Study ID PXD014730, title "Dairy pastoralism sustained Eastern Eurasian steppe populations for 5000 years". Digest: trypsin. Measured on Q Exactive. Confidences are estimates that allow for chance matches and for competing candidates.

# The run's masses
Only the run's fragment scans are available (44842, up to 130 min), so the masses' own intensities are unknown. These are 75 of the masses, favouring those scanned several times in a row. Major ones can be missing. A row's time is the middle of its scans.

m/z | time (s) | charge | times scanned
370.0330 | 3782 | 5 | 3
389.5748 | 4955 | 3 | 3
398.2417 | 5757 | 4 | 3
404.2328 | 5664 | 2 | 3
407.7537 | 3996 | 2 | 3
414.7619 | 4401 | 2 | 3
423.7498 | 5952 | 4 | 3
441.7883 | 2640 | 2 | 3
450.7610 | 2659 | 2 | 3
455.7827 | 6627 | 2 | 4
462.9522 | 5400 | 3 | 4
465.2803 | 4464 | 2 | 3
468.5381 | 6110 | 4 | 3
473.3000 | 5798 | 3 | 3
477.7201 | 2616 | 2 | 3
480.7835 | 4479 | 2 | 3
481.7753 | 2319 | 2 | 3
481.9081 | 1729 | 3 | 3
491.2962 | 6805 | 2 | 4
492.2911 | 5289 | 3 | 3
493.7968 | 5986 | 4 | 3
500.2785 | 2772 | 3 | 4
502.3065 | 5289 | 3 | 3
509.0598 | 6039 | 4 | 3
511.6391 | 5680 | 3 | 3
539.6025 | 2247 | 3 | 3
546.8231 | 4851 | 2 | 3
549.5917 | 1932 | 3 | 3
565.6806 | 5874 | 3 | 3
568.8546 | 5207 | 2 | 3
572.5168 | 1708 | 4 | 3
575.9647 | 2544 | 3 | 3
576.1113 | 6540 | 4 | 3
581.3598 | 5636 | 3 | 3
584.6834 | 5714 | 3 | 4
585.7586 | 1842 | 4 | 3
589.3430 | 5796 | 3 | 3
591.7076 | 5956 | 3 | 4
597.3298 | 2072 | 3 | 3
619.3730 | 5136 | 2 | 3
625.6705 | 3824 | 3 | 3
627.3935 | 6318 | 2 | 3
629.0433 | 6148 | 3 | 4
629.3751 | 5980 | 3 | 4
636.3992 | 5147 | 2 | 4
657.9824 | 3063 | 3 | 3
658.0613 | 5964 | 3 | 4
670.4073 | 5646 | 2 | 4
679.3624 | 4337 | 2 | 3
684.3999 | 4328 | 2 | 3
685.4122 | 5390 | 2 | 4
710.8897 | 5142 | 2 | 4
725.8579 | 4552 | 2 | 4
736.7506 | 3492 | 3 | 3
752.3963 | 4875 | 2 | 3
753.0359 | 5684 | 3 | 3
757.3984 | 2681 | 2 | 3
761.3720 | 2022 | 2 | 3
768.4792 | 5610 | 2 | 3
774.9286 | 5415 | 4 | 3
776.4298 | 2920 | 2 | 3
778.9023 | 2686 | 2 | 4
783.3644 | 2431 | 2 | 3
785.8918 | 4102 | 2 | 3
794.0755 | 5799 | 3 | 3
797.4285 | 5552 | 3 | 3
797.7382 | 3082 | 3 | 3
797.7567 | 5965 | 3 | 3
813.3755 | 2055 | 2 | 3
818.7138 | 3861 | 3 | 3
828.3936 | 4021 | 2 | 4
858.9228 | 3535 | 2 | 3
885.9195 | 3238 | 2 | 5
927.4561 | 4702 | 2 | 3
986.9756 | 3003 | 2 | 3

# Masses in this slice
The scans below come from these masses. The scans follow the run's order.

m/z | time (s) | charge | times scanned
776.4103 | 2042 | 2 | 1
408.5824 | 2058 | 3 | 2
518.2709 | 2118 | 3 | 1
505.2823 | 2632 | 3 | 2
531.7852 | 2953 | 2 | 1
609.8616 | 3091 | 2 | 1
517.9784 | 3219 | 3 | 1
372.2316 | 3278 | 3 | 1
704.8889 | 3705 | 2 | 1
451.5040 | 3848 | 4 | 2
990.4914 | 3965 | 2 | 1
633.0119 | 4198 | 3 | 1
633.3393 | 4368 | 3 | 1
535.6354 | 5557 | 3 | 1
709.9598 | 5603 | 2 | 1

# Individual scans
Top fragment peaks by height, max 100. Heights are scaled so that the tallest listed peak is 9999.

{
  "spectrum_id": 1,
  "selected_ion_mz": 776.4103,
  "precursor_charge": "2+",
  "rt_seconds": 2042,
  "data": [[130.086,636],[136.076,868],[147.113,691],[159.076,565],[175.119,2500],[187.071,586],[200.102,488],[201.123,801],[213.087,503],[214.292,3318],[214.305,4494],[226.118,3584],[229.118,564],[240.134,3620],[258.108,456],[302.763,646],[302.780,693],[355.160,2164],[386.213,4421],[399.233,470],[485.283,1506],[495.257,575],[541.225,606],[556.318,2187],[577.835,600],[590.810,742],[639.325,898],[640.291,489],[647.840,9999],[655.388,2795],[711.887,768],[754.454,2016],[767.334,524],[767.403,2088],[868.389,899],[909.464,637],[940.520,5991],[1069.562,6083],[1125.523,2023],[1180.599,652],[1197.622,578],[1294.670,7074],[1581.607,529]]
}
Fragment assignments: 175.119 = y(1); 386.213 = y(4); 485.283 = y(5); 556.318 = y(6); 655.388 = y(7); 754.454 = y(8); 940.520 = y(10); 1069.562 = y(11); 1197.622 = y(12); 1294.670 = y(13); 647.840 = y(13) 2+; 711.887 = y(14) 2+; 1180.599 = y(12)-NH3; 639.325 = y(13)-NH3 2+; 240.134 = b(2)-H2O; 767.403 = p-H2O 2+; 159.076 = int. EG-CO; 187.071 = int. EG; 201.123 = int. EV-CO; 226.118 = int. PQ; 229.118 = int. EV; 258.108 = int. QE; 355.160 = int. PQE; 541.225 = int. PQEGE; 640.291 = int. PQEGEV
Putative peptide: EKPQEGEVVAVGPGR (prob. 0.99)

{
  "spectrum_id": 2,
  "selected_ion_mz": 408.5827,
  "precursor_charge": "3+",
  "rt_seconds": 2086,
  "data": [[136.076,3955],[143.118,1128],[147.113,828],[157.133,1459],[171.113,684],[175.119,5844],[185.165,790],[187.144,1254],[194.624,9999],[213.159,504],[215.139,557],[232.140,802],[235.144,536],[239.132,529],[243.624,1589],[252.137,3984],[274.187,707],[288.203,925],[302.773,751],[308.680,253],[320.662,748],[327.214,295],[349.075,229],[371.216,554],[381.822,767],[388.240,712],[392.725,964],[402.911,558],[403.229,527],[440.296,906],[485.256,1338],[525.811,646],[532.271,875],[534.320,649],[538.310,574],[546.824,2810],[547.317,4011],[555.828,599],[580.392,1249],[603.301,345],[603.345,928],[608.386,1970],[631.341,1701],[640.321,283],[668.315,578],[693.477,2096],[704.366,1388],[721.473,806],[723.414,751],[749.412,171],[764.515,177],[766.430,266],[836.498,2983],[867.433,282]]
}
Fragment assignments: 175.119 = y(1); 388.240 = y(3); 194.624 = y(3) 2+; 252.137 = y(4) 2+; 308.680 = y(5) 2+; 392.725 = y(7) 2+; 555.828 = y(10) 2+; 171.113 = b(2); 440.296 = b(4); 608.386 = b(6); 721.473 = b(7); 836.498 = b(8); 371.216 = y(3)-NH3; 485.256 = y(4)-H2O; 243.624 = y(4)-NH3 2+; 766.430 = y(7)-H2O; 546.824 = y(10)-H2O 2+; 547.317 = y(10)-NH3 2+; 143.118 = a(2); 580.392 = a(6); 693.477 = a(7); 402.911 = p-NH3 3+; 327.214 = int. GIR
Putative peptide: IGIRPAIDGRR (prob. 0.95)

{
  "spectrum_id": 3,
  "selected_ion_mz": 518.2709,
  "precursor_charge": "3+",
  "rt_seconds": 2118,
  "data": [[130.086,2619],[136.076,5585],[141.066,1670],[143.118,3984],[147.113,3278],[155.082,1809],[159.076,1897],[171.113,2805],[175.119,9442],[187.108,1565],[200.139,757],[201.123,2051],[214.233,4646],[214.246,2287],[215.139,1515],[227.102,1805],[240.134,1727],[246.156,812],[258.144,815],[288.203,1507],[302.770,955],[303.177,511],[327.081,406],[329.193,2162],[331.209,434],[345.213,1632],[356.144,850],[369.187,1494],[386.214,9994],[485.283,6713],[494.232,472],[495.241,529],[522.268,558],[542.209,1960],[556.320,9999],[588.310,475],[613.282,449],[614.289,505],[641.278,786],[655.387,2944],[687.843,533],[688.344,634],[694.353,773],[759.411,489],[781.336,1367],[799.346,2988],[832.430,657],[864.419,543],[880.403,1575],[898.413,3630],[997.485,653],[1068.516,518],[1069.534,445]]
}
Relative to scan 1, the neutral mass is about 0.98 Da heavier. Recurring here: that scan's y(1), y(4), y(5), y(6) and y(7).
Fragment assignments: 175.119 = y(1); 329.193 = y(3); 386.214 = y(4); 485.283 = y(5); 556.320 = y(6); 655.387 = y(7); 258.144 = b(2); 613.282 = b(5); 799.346 = b(7); 898.413 = b(8); 997.485 = b(9); 1068.516 = b(10); 369.187 = y(4)-NH3; 240.134 = b(2)-H2O; 781.336 = b(7)-H2O; 880.403 = b(8)-H2O; 143.118 = int. VA-CO; 155.082 = int. GP; 171.113 = int. VA; 227.102 = int. PQ[Deamidated]; 356.144 = int. PQ[Deamidated]E; 542.209 = int. PQ[Deamidated]EGE; 641.278 = int. PQ[Deamidated]EGEV
Putative peptide: EKPQ[Deamidated]EGEVVAVGPGR (prob. 0.95)

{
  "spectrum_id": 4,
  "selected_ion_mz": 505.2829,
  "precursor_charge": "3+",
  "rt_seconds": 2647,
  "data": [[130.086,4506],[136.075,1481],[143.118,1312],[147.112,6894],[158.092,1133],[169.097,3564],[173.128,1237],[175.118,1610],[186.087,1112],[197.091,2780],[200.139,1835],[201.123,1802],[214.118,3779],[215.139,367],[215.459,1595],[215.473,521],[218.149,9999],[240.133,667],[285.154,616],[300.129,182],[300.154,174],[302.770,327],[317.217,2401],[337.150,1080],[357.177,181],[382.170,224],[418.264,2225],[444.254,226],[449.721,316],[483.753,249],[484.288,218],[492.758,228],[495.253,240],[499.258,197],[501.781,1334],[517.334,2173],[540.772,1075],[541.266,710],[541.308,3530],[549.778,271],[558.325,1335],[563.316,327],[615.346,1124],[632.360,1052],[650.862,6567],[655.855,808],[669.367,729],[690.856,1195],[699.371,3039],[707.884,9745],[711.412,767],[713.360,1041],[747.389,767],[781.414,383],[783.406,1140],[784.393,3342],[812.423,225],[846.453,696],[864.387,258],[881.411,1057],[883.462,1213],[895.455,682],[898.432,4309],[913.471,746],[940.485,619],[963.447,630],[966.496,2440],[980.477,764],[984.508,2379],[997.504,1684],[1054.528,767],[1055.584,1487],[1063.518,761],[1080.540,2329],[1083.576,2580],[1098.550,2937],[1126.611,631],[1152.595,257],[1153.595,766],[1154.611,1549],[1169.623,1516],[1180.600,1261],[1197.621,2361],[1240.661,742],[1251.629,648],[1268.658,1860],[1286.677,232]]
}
Fragment assignments: nothing assigned
Putative peptide: none found

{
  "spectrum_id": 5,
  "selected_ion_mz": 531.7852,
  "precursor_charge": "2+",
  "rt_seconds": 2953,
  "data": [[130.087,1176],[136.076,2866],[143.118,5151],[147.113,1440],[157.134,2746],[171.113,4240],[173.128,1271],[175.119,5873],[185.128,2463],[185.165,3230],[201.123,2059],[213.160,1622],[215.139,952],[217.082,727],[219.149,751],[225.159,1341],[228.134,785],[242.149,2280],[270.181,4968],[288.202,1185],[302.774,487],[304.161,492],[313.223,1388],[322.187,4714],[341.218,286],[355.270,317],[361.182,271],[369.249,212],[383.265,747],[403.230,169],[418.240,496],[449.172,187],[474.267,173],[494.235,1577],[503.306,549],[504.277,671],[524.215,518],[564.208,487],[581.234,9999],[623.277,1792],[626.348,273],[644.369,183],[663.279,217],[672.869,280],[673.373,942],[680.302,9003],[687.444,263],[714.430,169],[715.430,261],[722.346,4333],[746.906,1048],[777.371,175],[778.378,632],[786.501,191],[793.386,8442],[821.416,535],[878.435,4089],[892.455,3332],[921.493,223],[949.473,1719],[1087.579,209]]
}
Fragment assignments: 175.119 = y(1); 322.187 = y(2); 494.235 = y(4); 623.277 = y(5); 722.346 = y(6); 821.416 = y(7); 878.435 = y(8); 949.473 = y(9); 185.128 = b(2); 242.149 = b(3); 341.218 = b(4); 626.348 = b(7); 157.134 = a(2); 313.223 = a(4); 228.134 = int. AGV
Putative peptide: LAGVVEGDFR (prob. 0.99)

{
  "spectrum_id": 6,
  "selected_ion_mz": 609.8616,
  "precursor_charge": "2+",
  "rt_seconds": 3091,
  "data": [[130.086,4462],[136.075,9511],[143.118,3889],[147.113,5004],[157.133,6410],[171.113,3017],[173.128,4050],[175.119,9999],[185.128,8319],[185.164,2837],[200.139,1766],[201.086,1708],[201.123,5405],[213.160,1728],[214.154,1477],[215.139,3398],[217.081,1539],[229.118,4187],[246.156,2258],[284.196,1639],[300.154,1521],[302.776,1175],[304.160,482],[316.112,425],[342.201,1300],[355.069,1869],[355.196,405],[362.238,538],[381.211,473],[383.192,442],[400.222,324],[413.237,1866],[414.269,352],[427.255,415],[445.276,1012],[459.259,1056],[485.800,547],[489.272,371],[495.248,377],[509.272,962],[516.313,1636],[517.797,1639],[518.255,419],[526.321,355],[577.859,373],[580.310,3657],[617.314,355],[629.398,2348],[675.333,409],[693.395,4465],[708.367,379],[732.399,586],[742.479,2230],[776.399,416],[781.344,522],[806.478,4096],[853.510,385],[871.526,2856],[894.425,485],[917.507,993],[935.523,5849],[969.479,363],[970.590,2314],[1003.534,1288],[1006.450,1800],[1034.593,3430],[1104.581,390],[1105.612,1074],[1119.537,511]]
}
Fragment assignments: 147.113 = y(1); 362.238 = y(3); 509.272 = y(4); 580.310 = y(5); 693.395 = y(6); 806.478 = y(7); 935.523 = y(8); 1034.593 = y(9); 517.797 = y(9) 2+; 185.128 = b(2); 284.196 = b(3); 413.237 = b(4); 526.321 = b(5); 130.086 = y(1)-NH3; 445.276 = y(4)-CH4SO; 516.313 = y(5)-CH4SO; 629.398 = y(6)-CH4SO; 742.479 = y(7)-CH4SO; 871.526 = y(8)-CH4SO; 917.507 = y(8)-H2O; 459.259 = y(8)-H2O 2+; 970.590 = y(9)-CH4SO; 485.800 = y(9)-CH4SO 2+; 157.133 = a(2); 577.859 = p-CH4SO 2+; 300.154 = int. AVE; 342.201 = int. VEL; 427.255 = int. ELLA
Putative peptide: IAVELLAM[Oxidation]SKK (prob. 0.99)

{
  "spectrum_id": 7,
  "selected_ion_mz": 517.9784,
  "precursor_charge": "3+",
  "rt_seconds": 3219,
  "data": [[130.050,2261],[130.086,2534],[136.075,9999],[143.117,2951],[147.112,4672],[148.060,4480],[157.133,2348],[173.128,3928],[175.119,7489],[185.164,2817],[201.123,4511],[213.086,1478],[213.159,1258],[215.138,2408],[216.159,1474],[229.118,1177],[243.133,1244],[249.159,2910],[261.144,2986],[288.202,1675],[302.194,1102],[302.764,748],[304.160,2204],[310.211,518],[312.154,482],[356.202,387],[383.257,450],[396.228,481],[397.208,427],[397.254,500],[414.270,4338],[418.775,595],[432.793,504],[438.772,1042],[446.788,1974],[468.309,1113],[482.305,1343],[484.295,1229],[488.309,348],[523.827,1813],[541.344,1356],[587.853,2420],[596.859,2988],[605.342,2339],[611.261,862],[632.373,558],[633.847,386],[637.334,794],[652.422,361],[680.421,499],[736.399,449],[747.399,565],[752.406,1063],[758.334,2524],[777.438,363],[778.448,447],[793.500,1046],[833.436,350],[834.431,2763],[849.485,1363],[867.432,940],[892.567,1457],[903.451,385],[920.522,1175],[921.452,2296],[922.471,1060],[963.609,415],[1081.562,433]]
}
Fragment assignments: 148.060 = y(1); 261.144 = y(2); 356.202 = b(3); 484.295 = b(4); 680.421 = b(6); 793.500 = b(7); 397.254 = b(7) 2+; 892.567 = b(8); 446.788 = b(8) 2+; 963.609 = b(9); 482.305 = b(9) 2+; 596.859 = b(11) 2+; 130.050 = y(1)-H2O; 243.133 = y(2)-H2O; 523.827 = b(10)-H2O 2+; 587.853 = b(11)-H2O 2+; 652.422 = a(6); 310.211 = int. PVI
Putative peptide: RQAKPVIVATQVLE (prob. 0.99)

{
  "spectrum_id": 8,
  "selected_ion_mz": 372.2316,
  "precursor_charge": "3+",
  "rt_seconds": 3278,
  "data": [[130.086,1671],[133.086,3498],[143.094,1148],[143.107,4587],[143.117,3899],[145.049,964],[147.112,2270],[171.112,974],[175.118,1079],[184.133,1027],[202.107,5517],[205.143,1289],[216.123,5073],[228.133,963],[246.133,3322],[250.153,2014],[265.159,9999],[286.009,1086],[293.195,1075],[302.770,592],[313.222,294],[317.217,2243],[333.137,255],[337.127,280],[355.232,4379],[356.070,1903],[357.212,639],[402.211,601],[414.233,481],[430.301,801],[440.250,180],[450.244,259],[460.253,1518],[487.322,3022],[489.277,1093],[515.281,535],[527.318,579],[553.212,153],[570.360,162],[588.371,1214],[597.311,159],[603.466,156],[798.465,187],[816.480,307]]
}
Fragment assignments: 147.112 = y(1); 317.217 = y(3); 430.301 = y(4); 487.322 = y(5); 588.371 = y(6); 816.480 = y(8); 171.112 = b(2); 414.233 = b(4); 527.318 = b(5); 798.465 = b(8); 130.086 = y(1)-NH3; 570.360 = y(6)-H2O; 143.117 = a(2); 228.133 = int. GLG; 357.212 = int. KN[Deamidated]L
Putative peptide: AVKN[Deamidated]LTGLGLK (prob. 0.99)

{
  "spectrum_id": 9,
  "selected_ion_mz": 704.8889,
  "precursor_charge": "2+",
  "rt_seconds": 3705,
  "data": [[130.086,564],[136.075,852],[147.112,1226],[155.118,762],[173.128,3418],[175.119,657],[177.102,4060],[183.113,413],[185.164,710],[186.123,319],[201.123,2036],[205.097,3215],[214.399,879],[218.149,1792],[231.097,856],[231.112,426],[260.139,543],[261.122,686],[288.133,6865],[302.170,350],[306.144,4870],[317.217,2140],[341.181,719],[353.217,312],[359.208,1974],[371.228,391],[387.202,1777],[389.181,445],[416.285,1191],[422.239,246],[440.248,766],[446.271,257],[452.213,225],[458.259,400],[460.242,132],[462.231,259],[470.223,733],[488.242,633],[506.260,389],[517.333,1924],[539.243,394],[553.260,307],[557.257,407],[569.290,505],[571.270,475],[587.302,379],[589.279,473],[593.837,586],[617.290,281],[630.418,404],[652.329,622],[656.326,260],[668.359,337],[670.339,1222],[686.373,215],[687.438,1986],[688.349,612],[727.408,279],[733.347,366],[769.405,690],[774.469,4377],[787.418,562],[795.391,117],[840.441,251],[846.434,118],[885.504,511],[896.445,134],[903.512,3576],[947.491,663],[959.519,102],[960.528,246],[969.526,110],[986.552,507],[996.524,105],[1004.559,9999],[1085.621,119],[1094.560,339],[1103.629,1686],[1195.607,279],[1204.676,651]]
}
Fragment assignments: 147.112 = y(1); 218.149 = y(2); 317.217 = y(3); 416.285 = y(4); 517.333 = y(5); 630.418 = y(6); 687.438 = y(7); 774.469 = y(8); 903.512 = y(9); 1004.559 = y(10); 1103.629 = y(11); 1204.676 = y(12); 205.097 = b(2); 306.144 = b(3); 506.260 = b(5); 130.086 = y(1)-NH3; 201.123 = y(2)-NH3; 885.504 = y(9)-H2O; 986.552 = y(10)-H2O; 1085.621 = y(11)-H2O; 593.837 = y(12)-H2O 2+; 288.133 = b(3)-H2O; 387.202 = b(4)-H2O; 617.290 = b(6)-H2O; 177.102 = a(2); 231.097 = int. TE; 302.170 = int. TVT; 371.228 = int. GITV
Putative peptide: GFTVTESGITVVAK (prob. 0.99)

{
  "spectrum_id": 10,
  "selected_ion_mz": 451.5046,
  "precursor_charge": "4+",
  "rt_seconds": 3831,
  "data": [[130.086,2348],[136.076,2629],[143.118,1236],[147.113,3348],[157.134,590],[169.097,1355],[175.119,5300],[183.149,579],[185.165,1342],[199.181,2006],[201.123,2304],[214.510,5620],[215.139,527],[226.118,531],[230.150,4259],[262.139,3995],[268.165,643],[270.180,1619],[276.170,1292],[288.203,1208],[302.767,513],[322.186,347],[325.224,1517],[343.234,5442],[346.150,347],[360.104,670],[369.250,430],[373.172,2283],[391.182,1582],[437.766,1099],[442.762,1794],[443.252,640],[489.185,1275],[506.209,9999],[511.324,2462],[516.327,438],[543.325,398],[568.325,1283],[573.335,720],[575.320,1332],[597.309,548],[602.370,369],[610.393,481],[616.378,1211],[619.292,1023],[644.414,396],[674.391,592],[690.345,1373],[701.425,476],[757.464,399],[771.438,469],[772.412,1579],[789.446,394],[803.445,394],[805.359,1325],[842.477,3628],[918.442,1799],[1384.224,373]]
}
Fragment assignments: 147.113 = y(1); 262.139 = y(2); 391.182 = y(3); 506.209 = y(4); 619.292 = y(5); 805.359 = y(7); 918.442 = y(8); 597.309 = y(10) 2+; 230.150 = b(2); 343.234 = b(3); 511.324 = b(5); 610.393 = b(6); 757.464 = b(7); 771.438 = b(14) 2+; 130.086 = y(1)-NH3; 373.172 = y(3)-H2O; 489.185 = y(4)-NH3; 842.477 = y(15)-H2O 2+; 325.224 = b(3)-H2O; 169.097 = int. PA; 268.165 = int. PAV; 276.170 = int. FK; 360.104 = int. N[Deamidated]EN[Deamidated]; 543.325 = int. PAVFK
Putative peptide: TKIPAVFKIDALN[Deamidated]EN[Deamidated]K (prob. 0.99)

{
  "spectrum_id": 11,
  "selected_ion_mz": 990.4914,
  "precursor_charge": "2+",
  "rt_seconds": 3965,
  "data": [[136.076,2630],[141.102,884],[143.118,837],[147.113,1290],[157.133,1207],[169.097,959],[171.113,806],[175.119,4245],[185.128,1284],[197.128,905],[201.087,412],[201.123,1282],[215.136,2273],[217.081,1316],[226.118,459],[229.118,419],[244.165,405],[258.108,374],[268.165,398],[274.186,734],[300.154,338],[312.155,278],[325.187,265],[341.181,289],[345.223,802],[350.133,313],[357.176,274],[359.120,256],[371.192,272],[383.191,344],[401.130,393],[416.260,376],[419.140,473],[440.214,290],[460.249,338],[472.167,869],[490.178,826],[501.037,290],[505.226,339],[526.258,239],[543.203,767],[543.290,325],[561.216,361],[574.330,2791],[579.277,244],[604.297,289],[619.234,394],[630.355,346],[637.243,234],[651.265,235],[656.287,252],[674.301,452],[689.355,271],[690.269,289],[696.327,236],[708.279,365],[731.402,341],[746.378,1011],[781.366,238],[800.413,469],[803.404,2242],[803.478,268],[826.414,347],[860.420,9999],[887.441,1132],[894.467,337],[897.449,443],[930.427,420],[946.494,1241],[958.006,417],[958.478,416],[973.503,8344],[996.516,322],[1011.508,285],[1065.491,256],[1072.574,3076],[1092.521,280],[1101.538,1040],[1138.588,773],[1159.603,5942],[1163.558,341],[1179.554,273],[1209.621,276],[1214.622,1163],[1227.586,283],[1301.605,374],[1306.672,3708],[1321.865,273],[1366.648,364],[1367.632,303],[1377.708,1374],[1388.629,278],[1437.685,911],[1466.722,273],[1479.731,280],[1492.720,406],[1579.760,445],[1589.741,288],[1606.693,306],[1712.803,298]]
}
Fragment assignments: 175.119 = y(1); 274.186 = y(2); 345.223 = y(3); 416.260 = y(4); 574.330 = y(6); 689.355 = y(7); 746.378 = y(8); 803.404 = y(9); 860.420 = y(10); 973.503 = y(11); 1072.574 = y(12); 1159.603 = y(13); 1306.672 = y(14); 1377.708 = y(15); 185.128 = b(2); 674.301 = b(7); 656.287 = b(7)-H2O; 1388.629 = b(15)-H2O; 157.133 = a(2); 244.165 = a(3); 143.118 = int. IG-CO; 171.113 = int. IG; 201.087 = int. EA; 201.123 = int. IS; 217.081 = int. SE; 419.140 = int. SDSE
Putative peptide: AISDSEAFSVIGGGDSAAAVR (prob. 0.98)

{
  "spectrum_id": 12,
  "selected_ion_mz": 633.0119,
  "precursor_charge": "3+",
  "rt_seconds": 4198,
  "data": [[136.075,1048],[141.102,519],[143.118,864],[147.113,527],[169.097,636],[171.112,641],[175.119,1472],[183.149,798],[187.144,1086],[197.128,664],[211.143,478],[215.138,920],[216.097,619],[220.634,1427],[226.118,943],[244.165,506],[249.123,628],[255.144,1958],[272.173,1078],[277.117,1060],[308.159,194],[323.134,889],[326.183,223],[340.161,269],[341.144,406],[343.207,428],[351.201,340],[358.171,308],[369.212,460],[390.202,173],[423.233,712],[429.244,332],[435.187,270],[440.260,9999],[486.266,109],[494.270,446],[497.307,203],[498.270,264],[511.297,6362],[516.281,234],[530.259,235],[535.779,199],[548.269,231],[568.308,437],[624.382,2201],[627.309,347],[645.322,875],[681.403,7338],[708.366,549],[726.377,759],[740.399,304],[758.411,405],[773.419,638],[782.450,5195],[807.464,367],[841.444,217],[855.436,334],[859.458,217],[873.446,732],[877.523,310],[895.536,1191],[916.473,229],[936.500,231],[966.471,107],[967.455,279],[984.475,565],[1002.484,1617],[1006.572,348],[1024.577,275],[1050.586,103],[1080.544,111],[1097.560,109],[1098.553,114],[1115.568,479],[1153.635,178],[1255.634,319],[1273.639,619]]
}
Fragment assignments: 175.119 = y(1); 272.173 = y(2); 343.207 = y(3); 440.260 = y(4); 220.634 = y(4) 2+; 511.297 = y(5); 624.382 = y(6); 681.403 = y(7); 782.450 = y(8); 895.536 = y(9); 1024.577 = y(10); 358.171 = b(3); 568.308 = b(5); 726.377 = b(7); 873.446 = b(8); 1002.484 = b(9); 1115.568 = b(10); 1273.639 = b(12); 255.144 = y(2)-NH3; 326.183 = y(3)-NH3; 423.233 = y(4)-NH3; 494.270 = y(5)-NH3; 877.523 = y(9)-H2O; 1006.572 = y(10)-H2O; 1153.635 = y(11)-H2O; 340.161 = b(3)-H2O; 341.144 = b(3)-NH3; 708.366 = b(7)-H2O; 855.436 = b(8)-H2O; 984.475 = b(9)-H2O; 1097.560 = b(10)-H2O; 1098.553 = b(10)-NH3; 1255.634 = b(12)-H2O; 141.102 = int. AP-CO; 143.118 = int. LG-CO; 169.097 = int. AP; 171.112 = int. LG; 183.149 = int. PL-CO; 187.144 = int. LT-CO; 197.128 = int. LT-H2O; 211.143 = int. PL; 215.138 = int. LT; 249.123 = int. TF; 277.117 = int. FE; 369.212 = int. PLGT; 390.202 = int. FEL; 435.187 = int. GTFE; 516.281 = int. PLGTF; 645.322 = int. PLGTFE
Putative peptide: DNKPLGTFELTGIAPAPR (prob. 0.99)

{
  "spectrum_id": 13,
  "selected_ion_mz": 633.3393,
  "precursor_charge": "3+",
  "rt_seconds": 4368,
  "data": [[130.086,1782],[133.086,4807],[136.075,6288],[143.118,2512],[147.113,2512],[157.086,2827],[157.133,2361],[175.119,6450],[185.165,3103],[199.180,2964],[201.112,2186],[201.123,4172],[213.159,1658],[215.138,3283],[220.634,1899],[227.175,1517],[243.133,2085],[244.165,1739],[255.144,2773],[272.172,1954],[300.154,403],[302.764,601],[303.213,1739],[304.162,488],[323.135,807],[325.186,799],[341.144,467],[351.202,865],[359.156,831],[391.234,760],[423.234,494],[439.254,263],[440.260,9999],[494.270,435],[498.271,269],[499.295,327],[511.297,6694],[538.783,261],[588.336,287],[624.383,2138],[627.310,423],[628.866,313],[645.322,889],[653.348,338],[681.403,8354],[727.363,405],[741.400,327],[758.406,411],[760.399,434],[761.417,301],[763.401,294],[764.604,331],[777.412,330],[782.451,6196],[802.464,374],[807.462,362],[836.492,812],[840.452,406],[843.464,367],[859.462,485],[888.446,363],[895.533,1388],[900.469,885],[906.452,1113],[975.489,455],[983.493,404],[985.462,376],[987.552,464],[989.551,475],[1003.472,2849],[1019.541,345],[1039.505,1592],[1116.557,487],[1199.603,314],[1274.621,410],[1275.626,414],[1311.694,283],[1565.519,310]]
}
Relative to scan 12, the neutral mass is about 0.98 Da heavier. Shared peaks include scan 12's y(2), y(4), y(4) 2+, y(5), y(6), y(7), y(8) and y(9). Shifted by that mass: scan 12's b(3) to 359.156, b(7) to 727.363, b(9) to 1003.472, b(10) to 1116.557, b(12) to 1274.621.
Fragment assignments: 175.119 = y(1); 272.172 = y(2); 440.260 = y(4); 220.634 = y(4) 2+; 511.297 = y(5); 624.383 = y(6); 681.403 = y(7); 782.451 = y(8); 895.533 = y(9); 359.156 = b(3); 727.363 = b(7); 1003.472 = b(9); 1116.557 = b(10); 1274.621 = b(12); 255.144 = y(2)-NH3; 423.234 = y(4)-NH3; 494.270 = y(5)-NH3; 1311.694 = y(13)-H2O; 761.417 = y(15)-H2O 2+; 341.144 = b(3)-H2O; 985.462 = b(9)-H2O; 1199.603 = b(11)-H2O; 215.138 = int. LT; 243.133 = int. EL; 645.322 = int. PLGTFE; 1275.626 = b(12) M+1
Putative peptide: DN[Deamidated]KPLGTFELTGIAPAPR (prob. 0.95)

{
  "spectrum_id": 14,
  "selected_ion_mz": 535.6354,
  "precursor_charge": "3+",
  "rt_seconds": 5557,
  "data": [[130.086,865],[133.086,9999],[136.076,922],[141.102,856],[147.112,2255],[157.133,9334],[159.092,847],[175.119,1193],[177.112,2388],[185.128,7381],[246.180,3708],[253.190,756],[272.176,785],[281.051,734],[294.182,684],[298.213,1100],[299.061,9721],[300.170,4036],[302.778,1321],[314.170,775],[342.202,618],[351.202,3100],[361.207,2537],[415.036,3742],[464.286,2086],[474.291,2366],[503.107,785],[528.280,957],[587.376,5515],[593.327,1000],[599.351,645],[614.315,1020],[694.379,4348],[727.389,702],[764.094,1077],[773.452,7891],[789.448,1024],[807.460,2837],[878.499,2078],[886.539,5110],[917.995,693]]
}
Fragment assignments: 147.112 = y(1); 294.182 = y(2); 351.202 = y(3); 464.286 = y(4); 593.327 = y(5); 694.379 = y(6); 807.460 = y(7); 878.499 = y(8); 614.315 = b(6); 727.389 = b(7); 130.086 = y(1)-NH3; 789.448 = y(7)-H2O; 298.213 = int. LAL; 314.170 = int. LAE
Putative peptide: ATQLAELALTEIGFK (prob. 0.99)

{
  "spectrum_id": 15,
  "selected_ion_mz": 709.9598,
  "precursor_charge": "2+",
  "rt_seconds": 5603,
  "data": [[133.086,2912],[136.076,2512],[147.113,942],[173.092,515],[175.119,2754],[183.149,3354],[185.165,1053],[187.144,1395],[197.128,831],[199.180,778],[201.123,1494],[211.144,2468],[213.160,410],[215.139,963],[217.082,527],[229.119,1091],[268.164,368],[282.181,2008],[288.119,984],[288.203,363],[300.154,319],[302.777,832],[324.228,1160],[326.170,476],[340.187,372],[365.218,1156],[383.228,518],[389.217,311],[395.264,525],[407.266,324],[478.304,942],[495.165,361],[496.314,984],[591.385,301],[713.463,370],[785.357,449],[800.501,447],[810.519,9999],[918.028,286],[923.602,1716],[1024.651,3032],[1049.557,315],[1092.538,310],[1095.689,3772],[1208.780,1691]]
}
Fragment assignments: 175.119 = y(1); 288.203 = y(2); 713.463 = y(7); 810.519 = y(8); 923.602 = y(9); 1024.651 = y(10); 1095.689 = y(11); 1208.780 = y(12); 211.144 = b(2); 324.228 = b(3); 395.264 = b(4); 496.314 = b(5); 478.304 = b(5)-H2O; 591.385 = b(6)-H2O; 183.149 = a(2); 173.092 = int. AT; 187.144 = int. TL-CO; 197.128 = int. TL-H2O; 215.139 = int. TL; 282.181 = int. PIA; 383.228 = int. PIAT
Putative peptide: LPIATLPAAGLLLR (prob. 0.99)

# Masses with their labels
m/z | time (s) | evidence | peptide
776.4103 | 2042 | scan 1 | EKPQEGEVVAVGPGR
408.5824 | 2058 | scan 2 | IGIRPAIDGRR
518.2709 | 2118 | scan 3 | EKPQ[Deamidated]EGEVVAVGPGR
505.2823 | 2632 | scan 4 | unassigned
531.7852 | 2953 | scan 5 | LAGVVEGDFR
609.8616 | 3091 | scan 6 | IAVELLAM[Oxidation]SKK
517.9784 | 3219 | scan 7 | RQAKPVIVATQVLE
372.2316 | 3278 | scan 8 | AVKN[Deamidated]LTGLGLK
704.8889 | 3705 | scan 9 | GFTVTESGITVVAK
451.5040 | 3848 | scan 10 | TKIPAVFKIDALN[Deamidated]EN[Deamidated]K
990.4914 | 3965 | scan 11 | AISDSEAFSVIGGGDSAAAVR
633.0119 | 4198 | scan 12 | DNKPLGTFELTGIAPAPR
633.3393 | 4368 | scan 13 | DN[Deamidated]KPLGTFELTGIAPAPR
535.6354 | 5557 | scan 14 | ATQLAELALTEIGFK
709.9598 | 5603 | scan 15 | LPIATLPAAGLLLR